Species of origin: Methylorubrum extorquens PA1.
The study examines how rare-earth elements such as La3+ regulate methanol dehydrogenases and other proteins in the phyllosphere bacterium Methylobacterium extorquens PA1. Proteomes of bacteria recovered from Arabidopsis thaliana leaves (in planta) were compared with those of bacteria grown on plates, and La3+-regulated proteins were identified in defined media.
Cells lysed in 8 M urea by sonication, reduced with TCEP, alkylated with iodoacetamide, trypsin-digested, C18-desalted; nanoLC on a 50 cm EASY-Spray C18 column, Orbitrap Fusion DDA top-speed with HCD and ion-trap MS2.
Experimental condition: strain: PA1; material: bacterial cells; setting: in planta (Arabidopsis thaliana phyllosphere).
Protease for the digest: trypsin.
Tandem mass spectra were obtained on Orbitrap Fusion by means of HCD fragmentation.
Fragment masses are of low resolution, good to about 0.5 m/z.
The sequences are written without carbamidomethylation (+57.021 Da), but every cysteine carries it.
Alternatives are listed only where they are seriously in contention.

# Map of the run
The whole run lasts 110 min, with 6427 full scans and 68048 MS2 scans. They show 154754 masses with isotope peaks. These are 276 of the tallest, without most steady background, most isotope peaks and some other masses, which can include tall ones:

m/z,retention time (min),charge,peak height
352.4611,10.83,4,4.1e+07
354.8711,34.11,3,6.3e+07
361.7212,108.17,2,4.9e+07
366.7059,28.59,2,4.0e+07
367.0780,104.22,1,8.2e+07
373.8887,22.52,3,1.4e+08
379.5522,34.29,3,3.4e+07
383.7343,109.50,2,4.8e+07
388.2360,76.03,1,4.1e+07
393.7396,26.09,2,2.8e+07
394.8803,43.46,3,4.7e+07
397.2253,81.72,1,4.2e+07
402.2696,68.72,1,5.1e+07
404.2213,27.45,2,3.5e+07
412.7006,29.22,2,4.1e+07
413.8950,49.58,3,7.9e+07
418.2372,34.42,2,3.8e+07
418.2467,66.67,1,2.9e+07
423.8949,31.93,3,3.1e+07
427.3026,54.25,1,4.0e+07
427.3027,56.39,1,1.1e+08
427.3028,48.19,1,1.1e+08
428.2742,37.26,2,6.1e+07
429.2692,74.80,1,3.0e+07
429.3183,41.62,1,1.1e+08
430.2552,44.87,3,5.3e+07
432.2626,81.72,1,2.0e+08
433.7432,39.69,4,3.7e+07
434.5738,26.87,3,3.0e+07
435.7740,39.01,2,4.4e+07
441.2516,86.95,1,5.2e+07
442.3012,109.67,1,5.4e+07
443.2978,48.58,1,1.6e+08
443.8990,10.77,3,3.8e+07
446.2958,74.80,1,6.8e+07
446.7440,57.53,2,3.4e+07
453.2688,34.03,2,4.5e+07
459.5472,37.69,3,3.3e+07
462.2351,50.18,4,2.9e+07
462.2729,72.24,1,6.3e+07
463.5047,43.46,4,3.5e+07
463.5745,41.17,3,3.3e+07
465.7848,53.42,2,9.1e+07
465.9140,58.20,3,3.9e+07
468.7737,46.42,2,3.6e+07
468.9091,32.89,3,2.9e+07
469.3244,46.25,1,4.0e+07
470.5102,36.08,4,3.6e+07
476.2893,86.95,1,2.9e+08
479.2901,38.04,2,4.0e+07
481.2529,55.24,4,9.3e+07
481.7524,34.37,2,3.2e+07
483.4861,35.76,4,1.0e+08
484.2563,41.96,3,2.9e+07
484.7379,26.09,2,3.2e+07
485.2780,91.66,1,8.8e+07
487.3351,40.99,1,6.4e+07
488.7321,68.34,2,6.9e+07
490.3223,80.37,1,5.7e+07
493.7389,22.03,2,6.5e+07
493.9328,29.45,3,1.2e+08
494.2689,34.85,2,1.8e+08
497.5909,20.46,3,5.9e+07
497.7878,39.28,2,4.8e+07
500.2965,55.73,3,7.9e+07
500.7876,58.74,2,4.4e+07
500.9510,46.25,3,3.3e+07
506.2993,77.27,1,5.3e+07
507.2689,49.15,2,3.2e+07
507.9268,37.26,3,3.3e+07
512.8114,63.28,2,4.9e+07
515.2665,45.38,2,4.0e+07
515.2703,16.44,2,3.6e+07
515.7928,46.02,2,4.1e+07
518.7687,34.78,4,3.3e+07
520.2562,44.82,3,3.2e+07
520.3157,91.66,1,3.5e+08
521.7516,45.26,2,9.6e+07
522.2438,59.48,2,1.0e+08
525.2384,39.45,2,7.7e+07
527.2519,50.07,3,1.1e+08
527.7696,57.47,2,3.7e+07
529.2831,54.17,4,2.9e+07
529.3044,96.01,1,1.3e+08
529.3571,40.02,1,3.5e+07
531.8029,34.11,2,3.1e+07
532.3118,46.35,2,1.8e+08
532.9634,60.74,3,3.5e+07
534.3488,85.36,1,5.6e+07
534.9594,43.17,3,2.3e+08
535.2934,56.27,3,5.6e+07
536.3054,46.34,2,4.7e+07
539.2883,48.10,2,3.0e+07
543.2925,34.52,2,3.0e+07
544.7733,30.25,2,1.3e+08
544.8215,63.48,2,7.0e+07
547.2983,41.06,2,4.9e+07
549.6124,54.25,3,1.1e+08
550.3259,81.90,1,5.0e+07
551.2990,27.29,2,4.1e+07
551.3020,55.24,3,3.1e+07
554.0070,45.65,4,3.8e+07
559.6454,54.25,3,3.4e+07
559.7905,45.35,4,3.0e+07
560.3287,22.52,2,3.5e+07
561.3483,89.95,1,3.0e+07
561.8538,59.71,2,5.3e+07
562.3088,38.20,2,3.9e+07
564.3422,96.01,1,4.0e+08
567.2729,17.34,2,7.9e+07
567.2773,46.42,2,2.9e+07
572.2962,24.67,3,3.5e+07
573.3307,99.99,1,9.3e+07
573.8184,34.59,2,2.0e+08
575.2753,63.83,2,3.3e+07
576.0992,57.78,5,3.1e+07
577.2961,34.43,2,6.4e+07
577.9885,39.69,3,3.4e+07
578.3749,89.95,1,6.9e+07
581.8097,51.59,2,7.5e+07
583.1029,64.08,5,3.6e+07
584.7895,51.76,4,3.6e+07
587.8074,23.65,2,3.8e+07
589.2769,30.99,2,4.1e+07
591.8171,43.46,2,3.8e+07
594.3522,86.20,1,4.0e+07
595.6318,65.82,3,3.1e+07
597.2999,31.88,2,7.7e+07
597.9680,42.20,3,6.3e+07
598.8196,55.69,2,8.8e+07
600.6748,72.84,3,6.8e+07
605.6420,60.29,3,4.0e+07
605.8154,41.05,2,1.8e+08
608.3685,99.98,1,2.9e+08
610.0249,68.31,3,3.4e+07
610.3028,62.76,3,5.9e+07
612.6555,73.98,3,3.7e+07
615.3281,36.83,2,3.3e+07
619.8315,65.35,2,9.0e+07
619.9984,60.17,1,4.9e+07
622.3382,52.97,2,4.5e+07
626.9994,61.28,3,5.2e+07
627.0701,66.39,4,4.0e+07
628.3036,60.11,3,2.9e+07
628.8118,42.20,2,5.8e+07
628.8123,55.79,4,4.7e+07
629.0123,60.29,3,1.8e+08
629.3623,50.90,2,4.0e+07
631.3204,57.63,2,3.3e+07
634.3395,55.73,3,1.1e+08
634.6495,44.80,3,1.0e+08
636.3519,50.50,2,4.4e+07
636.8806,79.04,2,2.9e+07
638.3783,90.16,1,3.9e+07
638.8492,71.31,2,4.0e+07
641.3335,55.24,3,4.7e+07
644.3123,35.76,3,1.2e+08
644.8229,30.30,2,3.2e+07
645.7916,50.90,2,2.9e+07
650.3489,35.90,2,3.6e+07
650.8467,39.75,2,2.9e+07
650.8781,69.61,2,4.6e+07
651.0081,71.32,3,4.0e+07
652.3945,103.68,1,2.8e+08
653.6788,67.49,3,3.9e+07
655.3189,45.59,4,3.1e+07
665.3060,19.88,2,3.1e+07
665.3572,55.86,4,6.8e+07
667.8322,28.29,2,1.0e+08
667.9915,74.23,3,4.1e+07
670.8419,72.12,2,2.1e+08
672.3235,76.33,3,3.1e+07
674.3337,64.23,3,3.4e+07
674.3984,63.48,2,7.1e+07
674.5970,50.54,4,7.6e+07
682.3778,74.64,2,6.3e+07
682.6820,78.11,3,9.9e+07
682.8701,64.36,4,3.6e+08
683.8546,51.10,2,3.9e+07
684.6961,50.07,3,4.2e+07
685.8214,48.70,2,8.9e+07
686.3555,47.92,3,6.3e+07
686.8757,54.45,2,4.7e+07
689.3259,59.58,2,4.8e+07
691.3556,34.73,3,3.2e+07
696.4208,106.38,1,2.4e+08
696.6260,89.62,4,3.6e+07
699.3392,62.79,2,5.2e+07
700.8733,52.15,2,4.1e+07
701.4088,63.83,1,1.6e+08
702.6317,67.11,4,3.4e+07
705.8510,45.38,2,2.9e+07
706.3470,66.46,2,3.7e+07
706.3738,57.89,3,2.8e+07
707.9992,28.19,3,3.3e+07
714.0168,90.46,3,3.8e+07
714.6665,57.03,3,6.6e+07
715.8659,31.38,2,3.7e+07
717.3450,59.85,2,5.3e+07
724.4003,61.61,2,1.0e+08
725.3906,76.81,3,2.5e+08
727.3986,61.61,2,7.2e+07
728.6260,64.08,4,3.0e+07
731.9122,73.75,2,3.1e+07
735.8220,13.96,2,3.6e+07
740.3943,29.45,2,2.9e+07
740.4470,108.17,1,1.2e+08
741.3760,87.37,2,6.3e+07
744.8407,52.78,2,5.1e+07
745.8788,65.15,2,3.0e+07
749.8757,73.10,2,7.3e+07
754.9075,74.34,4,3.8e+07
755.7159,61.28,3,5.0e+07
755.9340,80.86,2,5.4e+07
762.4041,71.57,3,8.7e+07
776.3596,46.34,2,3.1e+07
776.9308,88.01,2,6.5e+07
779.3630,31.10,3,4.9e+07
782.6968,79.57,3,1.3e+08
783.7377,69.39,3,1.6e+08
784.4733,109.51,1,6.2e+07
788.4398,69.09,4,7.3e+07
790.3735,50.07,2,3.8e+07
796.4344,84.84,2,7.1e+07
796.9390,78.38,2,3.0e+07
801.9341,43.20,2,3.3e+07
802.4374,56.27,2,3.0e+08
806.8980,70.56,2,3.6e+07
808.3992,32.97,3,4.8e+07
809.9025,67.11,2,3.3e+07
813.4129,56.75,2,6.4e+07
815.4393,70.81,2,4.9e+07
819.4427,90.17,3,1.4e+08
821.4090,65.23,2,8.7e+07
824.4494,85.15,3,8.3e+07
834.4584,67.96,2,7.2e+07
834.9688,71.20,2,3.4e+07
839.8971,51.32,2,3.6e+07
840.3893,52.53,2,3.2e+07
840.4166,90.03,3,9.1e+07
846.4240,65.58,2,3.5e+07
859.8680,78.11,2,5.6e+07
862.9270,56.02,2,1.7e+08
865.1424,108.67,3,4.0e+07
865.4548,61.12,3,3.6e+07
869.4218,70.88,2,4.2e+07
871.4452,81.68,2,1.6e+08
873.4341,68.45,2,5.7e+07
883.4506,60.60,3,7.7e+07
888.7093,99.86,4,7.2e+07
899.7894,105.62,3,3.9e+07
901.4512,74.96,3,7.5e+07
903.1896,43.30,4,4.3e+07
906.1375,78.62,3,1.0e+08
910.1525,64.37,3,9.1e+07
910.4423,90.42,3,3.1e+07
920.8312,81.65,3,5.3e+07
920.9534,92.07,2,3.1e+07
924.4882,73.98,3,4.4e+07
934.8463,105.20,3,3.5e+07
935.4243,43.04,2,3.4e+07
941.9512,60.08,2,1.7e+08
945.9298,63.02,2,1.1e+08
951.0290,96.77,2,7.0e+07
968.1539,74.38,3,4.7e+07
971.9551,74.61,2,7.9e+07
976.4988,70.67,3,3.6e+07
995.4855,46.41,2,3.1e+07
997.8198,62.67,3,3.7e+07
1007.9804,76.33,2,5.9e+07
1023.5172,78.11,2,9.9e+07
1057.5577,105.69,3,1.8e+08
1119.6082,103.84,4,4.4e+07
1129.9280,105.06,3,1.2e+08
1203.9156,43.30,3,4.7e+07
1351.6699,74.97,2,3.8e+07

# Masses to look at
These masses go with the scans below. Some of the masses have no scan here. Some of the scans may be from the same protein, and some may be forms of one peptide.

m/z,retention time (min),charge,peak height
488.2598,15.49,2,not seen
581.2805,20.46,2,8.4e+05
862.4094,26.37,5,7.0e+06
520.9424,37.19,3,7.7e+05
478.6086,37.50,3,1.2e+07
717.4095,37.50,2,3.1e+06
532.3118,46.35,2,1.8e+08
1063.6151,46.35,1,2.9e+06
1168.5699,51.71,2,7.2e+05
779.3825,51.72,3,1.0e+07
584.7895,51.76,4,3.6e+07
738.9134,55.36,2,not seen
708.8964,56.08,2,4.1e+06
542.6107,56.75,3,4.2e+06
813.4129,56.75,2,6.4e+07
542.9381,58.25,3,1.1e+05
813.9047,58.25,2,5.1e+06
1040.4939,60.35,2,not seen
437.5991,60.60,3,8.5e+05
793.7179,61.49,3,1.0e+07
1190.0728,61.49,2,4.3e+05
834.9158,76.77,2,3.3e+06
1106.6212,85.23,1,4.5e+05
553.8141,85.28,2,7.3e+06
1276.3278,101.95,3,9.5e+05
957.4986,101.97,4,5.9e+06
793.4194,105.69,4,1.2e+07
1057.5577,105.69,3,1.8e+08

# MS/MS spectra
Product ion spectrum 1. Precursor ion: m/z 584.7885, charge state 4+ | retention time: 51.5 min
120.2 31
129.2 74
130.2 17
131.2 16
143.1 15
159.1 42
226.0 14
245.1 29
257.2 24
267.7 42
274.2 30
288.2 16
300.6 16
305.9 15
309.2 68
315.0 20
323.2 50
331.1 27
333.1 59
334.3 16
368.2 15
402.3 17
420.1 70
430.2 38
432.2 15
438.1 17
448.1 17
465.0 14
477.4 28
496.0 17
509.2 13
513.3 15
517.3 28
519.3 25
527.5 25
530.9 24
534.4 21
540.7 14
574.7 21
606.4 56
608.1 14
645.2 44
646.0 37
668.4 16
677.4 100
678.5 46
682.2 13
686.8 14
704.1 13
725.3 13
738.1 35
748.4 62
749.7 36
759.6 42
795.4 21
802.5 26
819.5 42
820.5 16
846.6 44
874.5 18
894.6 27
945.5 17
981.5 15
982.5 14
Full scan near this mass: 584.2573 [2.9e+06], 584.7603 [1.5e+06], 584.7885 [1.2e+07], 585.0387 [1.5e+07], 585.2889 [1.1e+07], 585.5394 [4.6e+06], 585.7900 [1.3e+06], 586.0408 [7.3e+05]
Peptide matches:
1. AGKYPQPDDKAFQAAAASADWK (high, 99%)
Fragment annotation:
mz,ion
677.4,y6
420.1,b4
748.4,y7
333.1,y2
606.4,y5
323.2,b6++
678.5,y6 isotope
846.6,y16++
645.2,b6
759.6,b14++
159.1,imm. W
819.5,y8
120.2,imm. F
517.3,b5
519.3,y4
257.2,b3
448.1,y3
402.3,b4-H2O
945.5,b19++
820.5,y8 isotope

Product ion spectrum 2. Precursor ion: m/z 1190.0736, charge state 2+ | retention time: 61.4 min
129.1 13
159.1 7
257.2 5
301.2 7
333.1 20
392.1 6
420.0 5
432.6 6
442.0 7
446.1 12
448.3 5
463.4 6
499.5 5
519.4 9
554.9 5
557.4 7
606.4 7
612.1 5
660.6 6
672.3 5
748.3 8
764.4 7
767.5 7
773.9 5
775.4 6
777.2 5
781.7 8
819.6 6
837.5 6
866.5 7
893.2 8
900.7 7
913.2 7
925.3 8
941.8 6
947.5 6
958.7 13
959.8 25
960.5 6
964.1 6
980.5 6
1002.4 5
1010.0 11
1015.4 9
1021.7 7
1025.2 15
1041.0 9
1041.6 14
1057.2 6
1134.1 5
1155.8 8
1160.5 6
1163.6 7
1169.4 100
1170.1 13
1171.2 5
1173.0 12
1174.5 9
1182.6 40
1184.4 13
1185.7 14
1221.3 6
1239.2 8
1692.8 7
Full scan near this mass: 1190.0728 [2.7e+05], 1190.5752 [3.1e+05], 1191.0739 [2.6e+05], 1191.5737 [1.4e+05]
Peptide matches:
1. [Carbamyl]-AGKYPQPDDKAFQAAAASADWK (very low, 35%)
Fragment annotation:
mz,ion
333.1,y2
129.1,y1-H2O
446.1,b4-NH3
519.4,y4
1015.4,b9
748.3,y7
159.1,imm. W
606.4,y5
767.5,b7-H2O
819.6,y8
463.4,b4
448.3,y3

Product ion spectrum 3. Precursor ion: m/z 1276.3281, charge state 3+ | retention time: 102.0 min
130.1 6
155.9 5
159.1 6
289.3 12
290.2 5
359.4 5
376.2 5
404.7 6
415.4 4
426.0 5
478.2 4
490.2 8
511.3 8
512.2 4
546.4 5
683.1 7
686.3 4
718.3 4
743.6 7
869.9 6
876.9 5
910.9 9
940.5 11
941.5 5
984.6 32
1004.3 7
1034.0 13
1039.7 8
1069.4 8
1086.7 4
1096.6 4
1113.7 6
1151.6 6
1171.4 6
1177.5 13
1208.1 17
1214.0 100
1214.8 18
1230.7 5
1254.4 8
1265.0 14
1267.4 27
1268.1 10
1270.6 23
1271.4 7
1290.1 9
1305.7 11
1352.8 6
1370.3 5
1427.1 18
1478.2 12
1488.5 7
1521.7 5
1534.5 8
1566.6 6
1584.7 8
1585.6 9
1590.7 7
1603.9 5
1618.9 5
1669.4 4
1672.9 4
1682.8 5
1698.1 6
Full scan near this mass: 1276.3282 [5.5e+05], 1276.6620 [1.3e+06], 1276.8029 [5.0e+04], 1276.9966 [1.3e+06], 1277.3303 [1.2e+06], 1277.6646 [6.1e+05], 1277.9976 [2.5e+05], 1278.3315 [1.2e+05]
Peptide matches:
1. STPGFGITLTNQAGEEAWPITAATFILVHKEAADAAK (fairly high, 90%)
Fragment annotation:
mz,ion
1214.0,y35+++
1427.1,y27++
1208.1,b24++
1177.5,y22++
289.3,y3
1305.7,y25++
940.5,y9
1585.6,b16-H2O
490.2,b5
1039.7,y10
159.1,imm. W
130.1,y1-NH3
546.4,y6
941.5,y9 isotope
1603.9,b16
1669.4,y32++
1086.7,b21++

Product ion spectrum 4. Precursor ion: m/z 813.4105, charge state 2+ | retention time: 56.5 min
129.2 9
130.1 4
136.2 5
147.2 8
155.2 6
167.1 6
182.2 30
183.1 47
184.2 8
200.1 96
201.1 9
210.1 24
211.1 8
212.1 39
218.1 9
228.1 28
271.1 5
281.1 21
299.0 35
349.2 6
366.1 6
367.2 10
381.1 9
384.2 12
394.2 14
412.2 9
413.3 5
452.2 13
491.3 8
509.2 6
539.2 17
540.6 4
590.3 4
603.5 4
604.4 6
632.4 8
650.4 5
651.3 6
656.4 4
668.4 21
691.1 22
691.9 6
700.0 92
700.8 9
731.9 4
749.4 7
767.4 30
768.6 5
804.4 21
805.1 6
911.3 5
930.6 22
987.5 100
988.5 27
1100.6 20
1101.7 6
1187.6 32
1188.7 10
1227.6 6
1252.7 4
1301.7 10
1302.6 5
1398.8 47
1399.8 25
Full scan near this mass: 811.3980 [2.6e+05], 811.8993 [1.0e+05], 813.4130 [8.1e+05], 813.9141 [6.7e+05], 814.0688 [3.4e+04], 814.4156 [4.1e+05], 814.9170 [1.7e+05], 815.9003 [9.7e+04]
Peptide matches:
1. QVPNSIGYVESAYAK (high, 99%)
Fragment annotation:
mz,ion
987.5,y9
200.1,a2
700.0,y13++
1398.8,y13
1187.6,y11
767.4,y7
228.1,b2
988.5,y9 isotope
1399.8,y13 isotope
210.1,b2-H2O
930.6,y8
804.4,parent-H2O++
668.4,y6
1100.6,y10
539.2,y5
452.2,y4
384.2,y7++
1188.7,y11 isotope
1301.7,y12
381.1,y3
129.2,y1-H2O
218.1,y2
147.2,y1
1227.6,b12-H2O
1101.7,y10 isotope
509.2,b5-NH3
136.2,imm. Y
768.6,y7 isotope
650.4,y6-H2O
1302.6,y12 isotope

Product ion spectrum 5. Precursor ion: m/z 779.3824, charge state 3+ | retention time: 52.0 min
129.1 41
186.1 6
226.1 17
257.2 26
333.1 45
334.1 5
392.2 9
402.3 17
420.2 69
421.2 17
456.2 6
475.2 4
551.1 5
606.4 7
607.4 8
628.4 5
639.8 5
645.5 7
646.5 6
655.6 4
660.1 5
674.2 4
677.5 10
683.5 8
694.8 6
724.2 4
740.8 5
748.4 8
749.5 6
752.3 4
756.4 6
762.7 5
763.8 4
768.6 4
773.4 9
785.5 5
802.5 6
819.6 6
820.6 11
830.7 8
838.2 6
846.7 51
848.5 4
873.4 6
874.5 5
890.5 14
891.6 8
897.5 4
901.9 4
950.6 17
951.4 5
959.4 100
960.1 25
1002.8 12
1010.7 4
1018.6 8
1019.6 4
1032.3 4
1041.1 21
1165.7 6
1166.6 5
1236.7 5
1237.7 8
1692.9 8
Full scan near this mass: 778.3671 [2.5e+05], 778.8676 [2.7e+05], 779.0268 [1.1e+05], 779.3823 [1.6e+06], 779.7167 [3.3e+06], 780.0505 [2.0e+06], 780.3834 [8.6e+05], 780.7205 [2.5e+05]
The same neutral mass as scan 1, in a different charge state. Shared peaks include that scan's b3, b4, b6, y2, y5, y6, y7 and y16++.
Peptide matches:
1. AGKYPQPDDKAFQAAAASADWK (high, 99%)
Fragment annotation:
mz,ion
959.4,y18++
420.2,b4
846.7,y16++
333.1,y2
257.2,b3
421.2,b4 isotope
402.3,b4-H2O
890.5,y9
1002.8,b20++
677.5,y6
773.4,parent-H2O+++
392.2,a4
607.4,y17+++
891.6,y9 isotope
830.7,b16++
748.4,y7
1018.6,y10
645.5,b6
606.4,y5
873.4,y9-NH3
802.5,y8-NH3
1165.7,y11
628.4,b6-NH3
740.8,y14++
1166.6,y11 isotope
1236.7,y12
660.1,b12++
1019.6,y10 isotope
724.2,b13++

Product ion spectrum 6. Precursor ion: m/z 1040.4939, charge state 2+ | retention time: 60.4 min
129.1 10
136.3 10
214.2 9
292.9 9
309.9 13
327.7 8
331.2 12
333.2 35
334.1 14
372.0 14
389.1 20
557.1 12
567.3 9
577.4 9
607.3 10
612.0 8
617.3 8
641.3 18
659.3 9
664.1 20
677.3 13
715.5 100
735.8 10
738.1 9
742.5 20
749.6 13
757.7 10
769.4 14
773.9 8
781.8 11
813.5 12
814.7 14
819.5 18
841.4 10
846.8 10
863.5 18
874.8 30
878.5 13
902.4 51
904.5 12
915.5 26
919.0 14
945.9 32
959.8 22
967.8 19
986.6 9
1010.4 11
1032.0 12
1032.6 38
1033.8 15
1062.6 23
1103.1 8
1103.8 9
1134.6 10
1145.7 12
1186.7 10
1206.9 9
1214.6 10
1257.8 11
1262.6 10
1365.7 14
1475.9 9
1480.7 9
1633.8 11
Relative to scan 1, the neutral mass is about 256.15 Da lighter. Shared peaks include that scan's y2, y6, y8 and y16++. Moved by the same mass: scan 1's b6 to 389.1 (b3 here).
Peptide matches:
1. YPQPDDKAFQAAAASADWK (high, 99%)
Fragment annotation:
mz,ion
333.2,y2
874.8,b17++
915.5,b8
1062.6,b9
389.1,b3
819.5,y8
372.0,b3-NH3
677.3,y6
129.1,y1-H2O
846.8,y16++
659.3,y6-H2O
738.1,b14++

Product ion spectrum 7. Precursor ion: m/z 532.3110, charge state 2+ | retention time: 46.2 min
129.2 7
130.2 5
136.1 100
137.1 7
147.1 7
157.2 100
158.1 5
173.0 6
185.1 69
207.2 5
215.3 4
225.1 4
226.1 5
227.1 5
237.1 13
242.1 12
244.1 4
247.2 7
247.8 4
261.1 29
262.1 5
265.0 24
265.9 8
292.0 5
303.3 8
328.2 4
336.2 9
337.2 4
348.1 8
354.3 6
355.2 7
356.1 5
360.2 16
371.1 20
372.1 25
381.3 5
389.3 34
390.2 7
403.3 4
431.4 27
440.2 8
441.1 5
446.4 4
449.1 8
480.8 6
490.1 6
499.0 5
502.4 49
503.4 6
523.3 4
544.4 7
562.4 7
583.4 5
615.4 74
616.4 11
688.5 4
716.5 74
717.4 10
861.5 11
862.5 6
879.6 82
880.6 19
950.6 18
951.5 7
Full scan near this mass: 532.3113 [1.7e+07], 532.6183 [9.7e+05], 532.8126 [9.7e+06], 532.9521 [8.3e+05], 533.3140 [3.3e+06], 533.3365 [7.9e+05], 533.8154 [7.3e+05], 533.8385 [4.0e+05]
Peptide matches:
1. LAYTLIQNK (high, 99%)
Fragment annotation:
mz,ion
136.1,imm. Y
157.2,a2
879.6,y7
615.4,y5
716.5,y6
185.1,b2
502.4,y4
389.3,y3
261.1,y2
431.4,y7-H2O++ or b4-H2O
880.6,y7 isotope
950.6,y8
861.5,y7-H2O
616.4,y5 isotope
717.4,y6 isotope
440.2,y7++
348.1,b3
544.4,b5-H2O
562.4,b5
951.5,y8 isotope
390.2,y3 isotope
129.2,y1-H2O
147.1,y1
503.4,y4 isotope
244.1,y2-NH3
523.3,parent-H2O++

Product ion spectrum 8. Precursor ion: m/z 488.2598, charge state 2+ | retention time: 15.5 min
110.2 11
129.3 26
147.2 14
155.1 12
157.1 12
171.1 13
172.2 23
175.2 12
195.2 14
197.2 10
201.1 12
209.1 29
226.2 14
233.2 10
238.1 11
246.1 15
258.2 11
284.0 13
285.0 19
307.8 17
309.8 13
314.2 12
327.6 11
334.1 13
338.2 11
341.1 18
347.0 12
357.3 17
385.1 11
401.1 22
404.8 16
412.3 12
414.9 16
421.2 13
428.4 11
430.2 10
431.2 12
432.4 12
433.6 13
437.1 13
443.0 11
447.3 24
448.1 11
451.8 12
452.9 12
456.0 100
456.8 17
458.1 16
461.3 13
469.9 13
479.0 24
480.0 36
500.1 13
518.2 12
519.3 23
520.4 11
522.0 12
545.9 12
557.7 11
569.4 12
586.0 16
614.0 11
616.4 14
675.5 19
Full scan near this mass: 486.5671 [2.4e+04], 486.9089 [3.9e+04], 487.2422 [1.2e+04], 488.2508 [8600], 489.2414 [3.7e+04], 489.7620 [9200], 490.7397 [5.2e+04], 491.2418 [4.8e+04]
Peptide matches:
1. GNEGVTATVK (medium, 80%)
Fragment annotation:
mz,ion
519.3,y5
172.2,b2
675.5,y7
341.1,b4-NH3
246.1,y2
147.2,y1
284.0,b3-NH3
155.1,b2-NH3

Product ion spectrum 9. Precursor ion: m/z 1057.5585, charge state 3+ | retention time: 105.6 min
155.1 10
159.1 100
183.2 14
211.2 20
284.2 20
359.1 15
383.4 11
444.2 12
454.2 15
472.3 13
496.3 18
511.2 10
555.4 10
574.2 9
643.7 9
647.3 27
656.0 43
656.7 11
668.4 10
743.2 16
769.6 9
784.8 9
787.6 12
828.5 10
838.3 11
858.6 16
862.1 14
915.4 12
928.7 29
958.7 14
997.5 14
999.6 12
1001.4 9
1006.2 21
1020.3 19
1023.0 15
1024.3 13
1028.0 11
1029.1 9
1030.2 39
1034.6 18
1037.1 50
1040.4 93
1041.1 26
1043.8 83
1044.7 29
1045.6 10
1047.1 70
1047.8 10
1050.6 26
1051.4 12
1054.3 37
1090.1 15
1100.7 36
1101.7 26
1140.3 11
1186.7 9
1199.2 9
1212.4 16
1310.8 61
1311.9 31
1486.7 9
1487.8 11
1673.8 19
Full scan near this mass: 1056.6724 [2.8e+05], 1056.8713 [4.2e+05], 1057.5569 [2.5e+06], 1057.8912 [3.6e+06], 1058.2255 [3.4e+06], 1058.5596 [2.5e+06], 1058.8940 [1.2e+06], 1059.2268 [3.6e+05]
Peptide matches:
1. STPGFGITLTNQAGEEAWPITAATFILVHK (fairly high, 90%)
Fragment annotation:
mz,ion
159.1,imm. W
1310.8,y12
656.0,y12++
1100.7,y10
1311.9,y12 isotope
928.7,y8
1101.7,y10 isotope
284.2,y2
496.3,y4
999.6,y9
383.4,y3
1140.3,y21-H2O++
1199.2,b24-H2O++

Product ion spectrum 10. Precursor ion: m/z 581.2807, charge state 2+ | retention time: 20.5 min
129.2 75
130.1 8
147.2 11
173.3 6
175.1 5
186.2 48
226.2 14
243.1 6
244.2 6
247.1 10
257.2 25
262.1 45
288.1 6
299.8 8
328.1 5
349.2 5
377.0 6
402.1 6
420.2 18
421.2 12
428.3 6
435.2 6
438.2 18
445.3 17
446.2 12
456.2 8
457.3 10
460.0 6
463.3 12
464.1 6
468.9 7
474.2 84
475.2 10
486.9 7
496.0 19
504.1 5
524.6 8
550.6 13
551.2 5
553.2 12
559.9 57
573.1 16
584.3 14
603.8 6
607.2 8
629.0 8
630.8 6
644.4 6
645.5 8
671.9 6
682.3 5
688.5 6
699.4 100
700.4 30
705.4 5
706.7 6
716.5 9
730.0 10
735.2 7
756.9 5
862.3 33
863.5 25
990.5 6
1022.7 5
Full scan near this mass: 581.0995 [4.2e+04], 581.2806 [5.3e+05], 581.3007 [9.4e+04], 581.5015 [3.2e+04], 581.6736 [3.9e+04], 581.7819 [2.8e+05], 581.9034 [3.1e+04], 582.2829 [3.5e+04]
Peptide matches:
1. [Carbamyl]-AGKYPQPDDK (fairly high, 85%)
Fragment annotation:
mz,ion
699.4,y6
474.2,y4
129.2,y1-H2O
262.1,y2
862.3,y7
700.4,y6 isotope
496.0,y8++
445.3,b4-H2O
584.3,y5-H2O
463.3,b4
147.2,y1
475.2,y4 isotope
456.2,y4-H2O
435.2,a4
377.0,y3
990.5,y8
688.5,b6
682.3,y6-NH3

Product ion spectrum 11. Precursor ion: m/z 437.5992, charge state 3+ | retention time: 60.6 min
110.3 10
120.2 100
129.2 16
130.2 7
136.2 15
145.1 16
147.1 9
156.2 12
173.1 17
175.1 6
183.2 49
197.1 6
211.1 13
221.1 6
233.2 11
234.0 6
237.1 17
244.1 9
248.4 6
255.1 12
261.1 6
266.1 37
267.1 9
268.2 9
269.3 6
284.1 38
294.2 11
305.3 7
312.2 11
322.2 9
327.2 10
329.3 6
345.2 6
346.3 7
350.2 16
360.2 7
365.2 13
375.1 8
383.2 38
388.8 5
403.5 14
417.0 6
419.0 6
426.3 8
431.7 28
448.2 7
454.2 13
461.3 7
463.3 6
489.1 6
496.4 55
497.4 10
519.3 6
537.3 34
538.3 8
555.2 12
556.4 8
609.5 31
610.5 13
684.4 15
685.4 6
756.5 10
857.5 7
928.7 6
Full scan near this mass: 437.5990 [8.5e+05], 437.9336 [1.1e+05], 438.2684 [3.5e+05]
Peptide matches:
1. PITAATFILVHK (high, 99%)
Fragment annotation:
mz,ion
120.2,imm. F
496.4,y4
183.2,a2
284.1,y2
383.2,y3 or b4
266.1,y2-H2O
537.3,b6-H2O
609.5,y5
431.7,parent-H2O+++
454.2,b5
211.1,b2
365.2,b4-H2O or y3-H2O
610.5,y5 isotope
555.2,b6
294.2,b3-H2O
312.2,b3
756.5,y6
497.4,y4 isotope
147.1,y1
538.3,b6-H2O isotope
857.5,y7
305.3,y5++

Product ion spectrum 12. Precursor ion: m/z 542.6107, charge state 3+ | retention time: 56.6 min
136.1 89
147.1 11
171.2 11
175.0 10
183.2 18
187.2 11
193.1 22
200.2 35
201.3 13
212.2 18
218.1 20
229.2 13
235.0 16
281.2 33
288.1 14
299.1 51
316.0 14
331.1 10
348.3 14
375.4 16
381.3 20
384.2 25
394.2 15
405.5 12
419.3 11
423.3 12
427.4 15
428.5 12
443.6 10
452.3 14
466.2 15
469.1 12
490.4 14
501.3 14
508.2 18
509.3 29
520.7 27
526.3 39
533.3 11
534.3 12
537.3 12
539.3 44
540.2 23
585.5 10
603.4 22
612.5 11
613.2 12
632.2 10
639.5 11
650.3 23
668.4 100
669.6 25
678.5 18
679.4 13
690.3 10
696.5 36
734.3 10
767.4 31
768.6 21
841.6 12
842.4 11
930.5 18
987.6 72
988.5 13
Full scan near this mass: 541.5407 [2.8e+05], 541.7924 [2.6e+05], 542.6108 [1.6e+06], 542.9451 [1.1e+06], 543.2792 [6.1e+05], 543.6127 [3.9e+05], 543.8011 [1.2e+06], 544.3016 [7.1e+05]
The same neutral mass as scan 4, at another charge and at about the same time. The peaks in common include scan 4's y3, y4, y5, y6, y7, y7++, y8 and y9.
Peptide matches:
1. QVPNSIGYVESAYAK (high, 99%)
Fragment annotation:
mz,ion
668.4,y6
136.1,imm. Y
987.6,y9
539.3,y5
526.3,b5
200.2,a2 or y2-H2O
767.4,y7
509.3,b5-NH3
669.6,y6 isotope
384.2,y7++
218.1,y2
381.3,y3
930.5,y8
452.3,y4
988.5,y9 isotope
639.5,b6
147.1,y1

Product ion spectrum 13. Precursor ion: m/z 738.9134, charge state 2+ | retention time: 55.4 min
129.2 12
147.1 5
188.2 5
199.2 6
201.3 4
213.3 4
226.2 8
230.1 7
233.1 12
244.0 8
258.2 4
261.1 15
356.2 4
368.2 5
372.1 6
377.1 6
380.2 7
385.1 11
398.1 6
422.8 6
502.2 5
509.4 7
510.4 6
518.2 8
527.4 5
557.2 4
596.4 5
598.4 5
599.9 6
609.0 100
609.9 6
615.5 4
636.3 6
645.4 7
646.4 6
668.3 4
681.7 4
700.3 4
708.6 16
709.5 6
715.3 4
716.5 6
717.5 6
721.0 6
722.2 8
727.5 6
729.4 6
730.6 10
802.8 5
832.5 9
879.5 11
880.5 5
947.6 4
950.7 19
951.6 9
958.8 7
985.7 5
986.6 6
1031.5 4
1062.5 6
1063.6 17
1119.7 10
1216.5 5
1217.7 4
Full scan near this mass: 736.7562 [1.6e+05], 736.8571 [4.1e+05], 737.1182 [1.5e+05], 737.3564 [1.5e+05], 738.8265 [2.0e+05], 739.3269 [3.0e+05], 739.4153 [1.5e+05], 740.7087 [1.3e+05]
Against scan 7, this peptide measures about 413.20 Da heavier. The peaks in common include scan 7's y1, y2, y4, y5, y6, y7 and y8.
Peptide matches:
1. [Carbamyl]-QNKLAYTLIQNK (fairly high, 85%)
Fragment annotation:
mz,ion
609.0,b10++
950.7,y8
1063.6,y9
261.1,y2
129.2,y1-H2O
879.5,y7
951.6,y8 isotope
244.0,y2-NH3
509.4,b4-H2O
716.5,y6
527.4,b4
502.2,y4
147.1,y1
596.4,y10++
880.5,y7 isotope
1216.5,b10
947.6,a8
258.2,a2
1217.7,b10 isotope
615.5,y5

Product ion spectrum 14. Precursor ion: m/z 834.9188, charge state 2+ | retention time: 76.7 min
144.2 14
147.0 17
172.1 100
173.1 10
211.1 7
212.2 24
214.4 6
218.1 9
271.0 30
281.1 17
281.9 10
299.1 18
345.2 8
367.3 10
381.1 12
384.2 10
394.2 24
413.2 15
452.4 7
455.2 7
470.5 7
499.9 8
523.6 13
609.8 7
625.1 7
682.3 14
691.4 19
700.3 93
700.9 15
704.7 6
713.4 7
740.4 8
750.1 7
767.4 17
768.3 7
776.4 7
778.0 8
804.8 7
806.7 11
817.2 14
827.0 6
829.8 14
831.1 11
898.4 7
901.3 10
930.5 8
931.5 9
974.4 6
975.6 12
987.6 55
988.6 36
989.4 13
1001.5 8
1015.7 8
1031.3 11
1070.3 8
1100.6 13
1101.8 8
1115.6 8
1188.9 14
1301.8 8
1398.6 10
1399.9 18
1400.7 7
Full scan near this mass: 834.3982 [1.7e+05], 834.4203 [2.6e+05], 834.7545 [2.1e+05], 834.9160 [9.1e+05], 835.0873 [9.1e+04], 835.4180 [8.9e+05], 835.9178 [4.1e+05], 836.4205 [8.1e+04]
Compared with scan 12, this peptide measures about 43.01 Da heavier. Shared peaks include that scan's y1, y2, y3, y4, y7, y7++, y8 and y9. Shifted by that mass: scan 12's b6 to 682.3.
Peptide matches:
1. [Carbamyl]-QVPNSIGYVESAYAK (fairly high, 90%)
Fragment annotation:
mz,ion
172.1,b1
700.3,y13++
987.6,y9
988.6,y9 isotope
271.0,b2
767.4,y7
147.0,y1
144.2,a1
682.3,b6
1100.6,y10
381.1,y3
1398.6,y13
384.2,y7++
218.1,y2
1101.8,y10 isotope
930.5,y8
1301.8,y12
1001.5,b9
740.4,y14-H2O++
452.4,y4
768.3,y7 isotope

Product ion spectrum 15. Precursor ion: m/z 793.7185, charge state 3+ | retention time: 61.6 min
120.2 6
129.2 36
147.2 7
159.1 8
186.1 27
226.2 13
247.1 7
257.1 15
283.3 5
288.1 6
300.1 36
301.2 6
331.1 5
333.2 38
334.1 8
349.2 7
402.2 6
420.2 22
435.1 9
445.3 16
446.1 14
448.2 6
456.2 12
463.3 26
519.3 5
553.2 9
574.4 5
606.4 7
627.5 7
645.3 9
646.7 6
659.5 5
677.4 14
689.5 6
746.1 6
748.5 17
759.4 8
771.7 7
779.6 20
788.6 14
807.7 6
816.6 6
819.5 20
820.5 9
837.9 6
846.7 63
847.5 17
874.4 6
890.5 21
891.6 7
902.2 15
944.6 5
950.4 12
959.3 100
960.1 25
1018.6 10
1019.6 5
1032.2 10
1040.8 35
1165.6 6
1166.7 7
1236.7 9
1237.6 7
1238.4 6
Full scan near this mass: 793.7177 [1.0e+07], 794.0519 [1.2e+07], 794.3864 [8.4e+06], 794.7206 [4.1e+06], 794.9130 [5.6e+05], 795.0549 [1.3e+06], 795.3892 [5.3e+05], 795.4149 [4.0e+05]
Relative to scan 5, the neutral mass is about 43.01 Da heavier. The peaks in common include scan 5's y6, y7, y9, y10, y11, y12, y16++ and y18++. Shifted by that mass: scan 5's b3 to 300.1, b4 to 463.3.
Peptide matches:
1. [Carbamyl]-AGKYPQPDDKAFQAAAASADWK (fairly high, 85%)
Fragment annotation:
mz,ion
959.3,y18++
846.7,y16++
333.2,y2
300.1,b3
129.2,y1-H2O
1040.8,y19++
463.3,b4
890.5,y9
819.5,y8
748.5,y7
445.3,b4-H2O
677.4,y6
1018.6,y10
1236.7,y12
820.5,y8 isotope
159.1,imm. W
1237.6,y12 isotope
891.6,y9 isotope
147.2,y1
606.4,y5
120.2,imm. F
816.6,b15++
1165.6,y11
448.2,y3
519.3,y4
574.4,y11-H2O++
659.5,y6-H2O
283.3,b3-NH3
1019.6,y10 isotope

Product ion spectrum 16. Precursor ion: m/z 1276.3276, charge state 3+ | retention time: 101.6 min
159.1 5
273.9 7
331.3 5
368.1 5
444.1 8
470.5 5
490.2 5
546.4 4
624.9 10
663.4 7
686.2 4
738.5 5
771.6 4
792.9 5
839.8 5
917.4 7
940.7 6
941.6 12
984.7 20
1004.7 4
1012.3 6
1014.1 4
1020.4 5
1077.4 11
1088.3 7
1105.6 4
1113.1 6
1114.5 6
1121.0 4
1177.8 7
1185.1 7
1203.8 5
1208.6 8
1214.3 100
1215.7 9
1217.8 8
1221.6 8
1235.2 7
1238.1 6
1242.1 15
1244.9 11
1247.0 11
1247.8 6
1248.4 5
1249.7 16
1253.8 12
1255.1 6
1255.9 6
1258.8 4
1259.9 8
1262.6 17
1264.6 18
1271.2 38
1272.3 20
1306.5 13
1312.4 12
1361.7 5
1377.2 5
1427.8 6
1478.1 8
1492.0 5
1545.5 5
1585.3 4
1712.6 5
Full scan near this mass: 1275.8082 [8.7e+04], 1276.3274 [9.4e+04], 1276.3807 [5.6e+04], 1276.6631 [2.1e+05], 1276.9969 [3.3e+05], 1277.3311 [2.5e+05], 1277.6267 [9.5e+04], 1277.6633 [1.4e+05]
The same precursor as scan 3 and at about the same time. The peaks in common include that scan's b5, y6 and y9.
Peptide matches:
1. STPGFGITLTNQAGEEAWPITAATFILVHKEAADAAK (fairly high, 90%)
Fragment annotation:
mz,ion
1242.1,y23++
1077.4,y20++
1217.8,b12
1247.8,y12-H2O
940.7,y9
159.1,imm. W
490.2,b5
1712.6,b33++
546.4,y6

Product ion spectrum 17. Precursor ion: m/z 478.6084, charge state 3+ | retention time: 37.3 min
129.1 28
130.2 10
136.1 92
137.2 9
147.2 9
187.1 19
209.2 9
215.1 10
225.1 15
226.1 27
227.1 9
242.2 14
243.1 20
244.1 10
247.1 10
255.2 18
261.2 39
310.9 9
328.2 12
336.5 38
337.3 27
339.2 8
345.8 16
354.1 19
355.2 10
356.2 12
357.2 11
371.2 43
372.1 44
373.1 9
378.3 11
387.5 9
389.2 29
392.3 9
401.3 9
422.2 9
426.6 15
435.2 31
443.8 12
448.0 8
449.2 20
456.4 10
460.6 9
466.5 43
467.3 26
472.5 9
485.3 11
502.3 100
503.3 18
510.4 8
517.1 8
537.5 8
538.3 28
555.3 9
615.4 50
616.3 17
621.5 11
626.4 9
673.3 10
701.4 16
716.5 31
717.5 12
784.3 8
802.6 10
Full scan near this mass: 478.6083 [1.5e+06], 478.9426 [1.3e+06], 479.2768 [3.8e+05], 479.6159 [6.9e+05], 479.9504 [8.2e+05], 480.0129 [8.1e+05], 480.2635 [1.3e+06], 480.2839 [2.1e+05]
Compared with scan 13, this peptide measures about 43.01 Da lighter. Shared peaks include that scan's y1, y2, y4, y5 and y6.
Peptide matches:
1. QNKLAYTLIQNK (high, 99%)
Fragment annotation:
mz,ion
502.3,y4
136.1,imm. Y
615.4,y5
371.2,b3
261.2,y2
716.5,y6
389.2,y3
538.3,b5-NH3
129.1,y1-H2O
226.1,b2-NH3
503.3,y4 isotope
616.3,y5 isotope
225.1,b2-H2O
717.5,y6 isotope
215.1,a2
147.2,y1
555.3,b5

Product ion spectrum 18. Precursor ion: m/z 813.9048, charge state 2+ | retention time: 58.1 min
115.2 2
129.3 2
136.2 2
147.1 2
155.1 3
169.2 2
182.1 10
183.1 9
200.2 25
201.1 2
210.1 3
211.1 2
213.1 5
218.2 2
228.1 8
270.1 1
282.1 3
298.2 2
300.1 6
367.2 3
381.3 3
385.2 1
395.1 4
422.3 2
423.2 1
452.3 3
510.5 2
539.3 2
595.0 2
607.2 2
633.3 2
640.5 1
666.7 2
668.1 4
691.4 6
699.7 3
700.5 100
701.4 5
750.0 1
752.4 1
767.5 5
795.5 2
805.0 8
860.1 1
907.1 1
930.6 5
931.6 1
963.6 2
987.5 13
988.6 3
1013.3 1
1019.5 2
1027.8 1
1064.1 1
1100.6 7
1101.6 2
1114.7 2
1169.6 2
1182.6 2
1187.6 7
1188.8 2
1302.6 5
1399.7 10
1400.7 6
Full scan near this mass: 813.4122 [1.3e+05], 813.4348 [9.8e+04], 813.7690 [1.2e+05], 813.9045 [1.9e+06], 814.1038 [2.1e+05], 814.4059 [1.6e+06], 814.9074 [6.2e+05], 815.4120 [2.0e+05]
Compared with scan 12, this peptide measures about 0.98 Da heavier. Recurring here: that scan's y1, y2, y3, y4, y5, y7, y8 and y9.
Peptide matches:
1. QVPN[Deamidated]SIGYVESAYAK (high, 99%)
Fragment annotation:
mz,ion
700.5,y13++
200.2,a2 or y2-H2O
987.5,y9
1399.7,y13
805.0,parent-H2O++
228.1,b2
1187.6,y11
1100.6,y10
1400.7,y13 isotope
767.5,y7
1302.6,y12
930.6,y8
381.3,y3
210.1,b2-H2O
988.6,y9 isotope
452.3,y4
1188.8,y11 isotope
218.2,y2
147.1,y1
539.3,y5
136.2,imm. Y
129.3,y1-H2O
1101.6,y10 isotope
931.6,y8 isotope

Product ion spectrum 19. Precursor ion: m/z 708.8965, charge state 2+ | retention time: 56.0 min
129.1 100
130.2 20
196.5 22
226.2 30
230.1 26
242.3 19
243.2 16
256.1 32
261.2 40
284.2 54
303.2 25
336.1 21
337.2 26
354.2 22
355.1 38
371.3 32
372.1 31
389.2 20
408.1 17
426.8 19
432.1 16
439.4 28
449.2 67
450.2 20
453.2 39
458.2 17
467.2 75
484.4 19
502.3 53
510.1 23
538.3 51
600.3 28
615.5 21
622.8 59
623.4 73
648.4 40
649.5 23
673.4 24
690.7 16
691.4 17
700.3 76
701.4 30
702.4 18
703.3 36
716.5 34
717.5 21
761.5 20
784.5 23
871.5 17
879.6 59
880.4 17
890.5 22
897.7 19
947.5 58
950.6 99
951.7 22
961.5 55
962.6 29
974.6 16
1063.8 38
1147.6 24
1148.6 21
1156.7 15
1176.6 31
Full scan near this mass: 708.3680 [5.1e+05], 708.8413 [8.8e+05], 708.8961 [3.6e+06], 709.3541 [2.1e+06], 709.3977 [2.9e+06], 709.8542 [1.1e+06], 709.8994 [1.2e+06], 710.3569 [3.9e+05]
Compared with scan 17, this peptide measures about 17.02 Da lighter. Shared peaks include scan 17's y2, y3, y4, y5 and y6. Moved by the same mass: scan 17's b3 to 354.2, b5 to 538.3.
Peptide matches:
1. [Gln->pyro-Glu]-QNKLAYTLIQNK (high, 99%)
Fragment annotation:
mz,ion
129.1,y1-H2O
950.6,y8
700.3,parent-H2O++
467.2,b4
879.6,y7
502.3,y4
538.3,b5
261.2,y2
1063.8,y9
716.5,y6
371.3,y3-H2O
226.2,b2
439.4,a4
337.2,b3-NH3
784.5,b7-H2O
354.2,b3
951.7,y8 isotope
615.5,y5
717.5,y6 isotope
389.2,y3
880.4,y7 isotope
1156.7,b10

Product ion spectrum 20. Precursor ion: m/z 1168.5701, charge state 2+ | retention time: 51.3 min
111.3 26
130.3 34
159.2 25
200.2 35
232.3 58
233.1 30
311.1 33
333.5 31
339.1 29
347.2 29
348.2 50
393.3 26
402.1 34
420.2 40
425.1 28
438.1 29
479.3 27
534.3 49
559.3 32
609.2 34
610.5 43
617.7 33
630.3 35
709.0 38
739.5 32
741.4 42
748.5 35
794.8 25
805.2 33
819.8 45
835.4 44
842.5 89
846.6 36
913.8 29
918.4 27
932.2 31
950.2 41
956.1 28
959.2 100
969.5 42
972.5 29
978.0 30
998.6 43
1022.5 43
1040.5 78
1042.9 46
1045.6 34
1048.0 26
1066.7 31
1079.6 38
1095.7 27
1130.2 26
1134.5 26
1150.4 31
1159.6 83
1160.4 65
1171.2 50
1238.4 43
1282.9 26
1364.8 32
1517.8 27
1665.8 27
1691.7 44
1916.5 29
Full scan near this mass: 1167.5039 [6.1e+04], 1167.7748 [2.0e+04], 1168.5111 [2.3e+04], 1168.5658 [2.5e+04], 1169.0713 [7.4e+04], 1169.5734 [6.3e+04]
Same neutral mass as scan 5, at another charge. The peaks in common include that scan's b4, y7, y16++ and y18++.
Peptide matches:
1. AGKYPQPDDKAFQAAAASADWK (fairly high, 90%)
Fragment annotation:
mz,ion
959.2,y18++
1159.6,parent-H2O++
1040.5,y19++
1691.7,y16
420.2,b4
846.6,y16++
748.5,y7
402.1,b4-H2O
1364.8,y13
972.5,b9
1517.8,b14
1095.7,b21++ or y20-H2O++
159.2,imm. W
794.8,b15++

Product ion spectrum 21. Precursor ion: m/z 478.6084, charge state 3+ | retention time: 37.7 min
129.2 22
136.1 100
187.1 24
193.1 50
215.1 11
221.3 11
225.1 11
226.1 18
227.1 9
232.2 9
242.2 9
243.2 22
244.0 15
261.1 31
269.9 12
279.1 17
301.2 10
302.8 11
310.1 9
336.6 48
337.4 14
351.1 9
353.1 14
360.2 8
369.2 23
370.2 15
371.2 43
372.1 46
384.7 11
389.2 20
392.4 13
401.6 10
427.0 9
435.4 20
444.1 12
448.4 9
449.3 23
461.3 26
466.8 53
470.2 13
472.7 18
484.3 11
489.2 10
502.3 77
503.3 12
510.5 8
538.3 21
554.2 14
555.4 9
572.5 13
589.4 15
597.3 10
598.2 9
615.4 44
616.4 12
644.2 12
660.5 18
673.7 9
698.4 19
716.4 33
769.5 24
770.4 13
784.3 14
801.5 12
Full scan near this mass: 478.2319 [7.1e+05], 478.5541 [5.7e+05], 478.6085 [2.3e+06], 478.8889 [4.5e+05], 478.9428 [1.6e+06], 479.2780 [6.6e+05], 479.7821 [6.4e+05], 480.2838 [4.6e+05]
The same precursor as scan 17 and at about the same time. Shared peaks include that scan's b3, y2, y3, y4, y5 and y6.
Peptide matches:
1. QNKLAYTLIQNK (high, 99%)
Fragment annotation:
mz,ion
136.1,imm. Y
502.3,y4
466.8,b8++
615.4,y5
371.2,b3
716.4,y6
261.1,y2
538.3,b5-NH3
389.2,y3
226.1,b2-NH3
801.5,b7-H2O
616.4,y5 isotope
503.3,y4 isotope
484.3,b4 or y4-H2O
225.1,b2-H2O

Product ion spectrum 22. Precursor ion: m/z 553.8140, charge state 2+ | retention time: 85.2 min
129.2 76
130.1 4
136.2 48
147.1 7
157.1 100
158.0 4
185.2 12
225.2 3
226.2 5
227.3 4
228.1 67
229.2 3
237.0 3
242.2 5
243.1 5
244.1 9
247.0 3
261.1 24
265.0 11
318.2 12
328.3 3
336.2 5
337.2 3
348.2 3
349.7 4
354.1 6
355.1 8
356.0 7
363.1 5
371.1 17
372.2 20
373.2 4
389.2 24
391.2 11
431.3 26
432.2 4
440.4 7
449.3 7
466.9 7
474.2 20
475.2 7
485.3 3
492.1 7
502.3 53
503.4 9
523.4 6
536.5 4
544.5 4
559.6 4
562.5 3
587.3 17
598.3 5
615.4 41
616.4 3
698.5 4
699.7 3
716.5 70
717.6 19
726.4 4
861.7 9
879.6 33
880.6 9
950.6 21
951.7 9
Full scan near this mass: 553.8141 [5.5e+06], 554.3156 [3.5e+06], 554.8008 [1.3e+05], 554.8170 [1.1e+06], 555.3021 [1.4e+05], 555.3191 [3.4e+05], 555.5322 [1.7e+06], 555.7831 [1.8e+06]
Against scan 7, this peptide measures about 43.01 Da heavier. Recurring here: that scan's y2, y3, y4, y5, y6, y7, y7++ and y8. Moved by the same mass: that scan's b2 to 228.1, b3 to 391.2.
Peptide matches:
1. [Carbamyl]-LAYTLIQNK (fairly high, 90%)
Fragment annotation:
mz,ion
157.1,b1
129.2,a1
716.5,y6
228.1,b2
502.3,y4
136.2,imm. Y
615.4,y5
879.6,y7
431.3,y7-H2O++
261.1,y2
389.2,y3
950.6,y8
474.2,b4-H2O
372.2,y3-NH3
717.6,y6 isotope
371.1,y3-H2O
587.3,b5-H2O
391.2,b3
503.4,y4 isotope
880.6,y7 isotope
951.7,y8 isotope
244.1,y2-NH3
147.1,y1
440.4,y7++
475.2,b4-H2O isotope
598.3,y5-NH3
363.1,a3
698.5,y6-H2O
485.3,y4-NH3
616.4,y5 isotope

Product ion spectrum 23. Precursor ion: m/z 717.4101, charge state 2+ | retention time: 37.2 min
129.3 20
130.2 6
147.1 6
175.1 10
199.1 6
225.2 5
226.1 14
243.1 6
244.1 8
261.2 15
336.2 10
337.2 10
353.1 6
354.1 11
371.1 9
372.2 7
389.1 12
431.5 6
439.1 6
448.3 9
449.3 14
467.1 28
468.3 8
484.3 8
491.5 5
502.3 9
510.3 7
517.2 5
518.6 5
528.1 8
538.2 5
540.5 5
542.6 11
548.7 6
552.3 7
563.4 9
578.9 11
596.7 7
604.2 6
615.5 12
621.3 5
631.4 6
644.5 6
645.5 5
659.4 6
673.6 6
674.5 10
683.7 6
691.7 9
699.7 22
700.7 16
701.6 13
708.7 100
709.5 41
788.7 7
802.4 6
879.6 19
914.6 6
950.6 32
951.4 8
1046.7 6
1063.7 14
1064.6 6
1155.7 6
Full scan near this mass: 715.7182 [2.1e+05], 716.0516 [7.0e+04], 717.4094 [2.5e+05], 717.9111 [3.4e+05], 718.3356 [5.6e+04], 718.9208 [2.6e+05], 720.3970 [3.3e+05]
Same neutral mass as scan 17, in a different charge state and at about the same time. The peaks in common include scan 17's b3, y1, y2, y3, y4 and y5.
Peptide matches:
1. QNKLAYTLIQNK (high, 99%)
Fragment annotation:
mz,ion
708.7,parent-H2O++
950.6,y8
129.3,y1-H2O
879.6,y7
261.2,y2
1063.7,y9
226.1,b2-NH3
615.5,y5
389.1,y3
354.1,b3-NH3
371.1,b3
502.3,y4
484.3,b4
244.1,y2-NH3
951.4,y8 isotope
802.4,b7-NH3
147.1,y1
1046.7,y9-NH3
1155.7,b10-H2O
1064.6,y9 isotope
243.1,b2
914.6,b8-H2O
225.2,b2-H2O
538.2,b5-NH3

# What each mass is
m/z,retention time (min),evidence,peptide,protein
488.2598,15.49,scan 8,GNEGVTATVK (uncertain),"Phosphate-binding protein PstS (B7KV03), if the peptide is right"
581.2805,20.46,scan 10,[Carbamyl]-AGKYPQPDDK,Phosphate-binding protein PstS (B7KV03)
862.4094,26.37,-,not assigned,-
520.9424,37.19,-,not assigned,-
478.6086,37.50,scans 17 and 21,QNKLAYTLIQNK,Phosphate-binding protein PstS (B7KV03)
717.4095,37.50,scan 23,QNKLAYTLIQNK,Phosphate-binding protein PstS (B7KV03)
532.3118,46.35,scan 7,LAYTLIQNK,Phosphate-binding protein PstS (B7KV03)
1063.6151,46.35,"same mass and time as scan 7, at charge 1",LAYTLIQNK,Phosphate-binding protein PstS (B7KV03)
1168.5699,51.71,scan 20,AGKYPQPDDKAFQAAAASADWK,Phosphate-binding protein PstS (B7KV03)
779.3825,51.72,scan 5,AGKYPQPDDKAFQAAAASADWK,Phosphate-binding protein PstS (B7KV03)
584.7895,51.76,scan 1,AGKYPQPDDKAFQAAAASADWK,Phosphate-binding protein PstS (B7KV03)
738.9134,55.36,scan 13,[Carbamyl]-QNKLAYTLIQNK,Phosphate-binding protein PstS (B7KV03)
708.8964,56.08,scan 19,[Gln->pyro-Glu]-QNKLAYTLIQNK,Phosphate-binding protein PstS (B7KV03)
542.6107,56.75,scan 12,QVPNSIGYVESAYAK,Phosphate-binding protein PstS (B7KV03)
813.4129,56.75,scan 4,QVPNSIGYVESAYAK,Phosphate-binding protein PstS (B7KV03)
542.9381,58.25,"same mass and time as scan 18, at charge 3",QVPN[Deamidated]SIGYVESAYAK,Phosphate-binding protein PstS (B7KV03)
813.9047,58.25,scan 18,QVPN[Deamidated]SIGYVESAYAK,Phosphate-binding protein PstS (B7KV03)
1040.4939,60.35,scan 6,YPQPDDKAFQAAAASADWK,Phosphate-binding protein PstS (B7KV03)
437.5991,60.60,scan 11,PITAATFILVHK,Phosphate-binding protein PstS (B7KV03)
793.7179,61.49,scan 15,[Carbamyl]-AGKYPQPDDKAFQAAAASADWK,Phosphate-binding protein PstS (B7KV03)
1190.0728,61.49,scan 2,[Carbamyl]-AGKYPQPDDKAFQAAAASADWK (only a guess),"Phosphate-binding protein PstS (B7KV03), if the peptide is right"
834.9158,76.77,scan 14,[Carbamyl]-QVPNSIGYVESAYAK,Phosphate-binding protein PstS (B7KV03)
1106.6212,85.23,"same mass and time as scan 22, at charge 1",[Carbamyl]-LAYTLIQNK,Phosphate-binding protein PstS (B7KV03)
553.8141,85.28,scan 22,[Carbamyl]-LAYTLIQNK,Phosphate-binding protein PstS (B7KV03)
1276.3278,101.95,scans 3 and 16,STPGFGITLTNQAGEEAWPITAATFILVHKEAADAAK,Phosphate-binding protein PstS (B7KV03)
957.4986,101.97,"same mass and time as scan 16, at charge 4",STPGFGITLTNQAGEEAWPITAATFILVHKEAADAAK,Phosphate-binding protein PstS (B7KV03)
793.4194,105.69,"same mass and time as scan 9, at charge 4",STPGFGITLTNQAGEEAWPITAATFILVHK,Phosphate-binding protein PstS (B7KV03)
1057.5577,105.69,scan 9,STPGFGITLTNQAGEEAWPITAATFILVHK,Phosphate-binding protein PstS (B7KV03)

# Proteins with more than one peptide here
- Scans 1, 3, 4, 5, 6, 7, 9, 10, 11, 12, 13, 14, 15, 16, 17, 18, 19, 20, 21, 22 and 23: 9 peptides of Phosphate-binding protein PstS (Mchl_5180, B7KV03, Methylorubrum extorquens). These scans cover residues 208-293 of its 346 residues. Scans 2 and 8 may belong here too.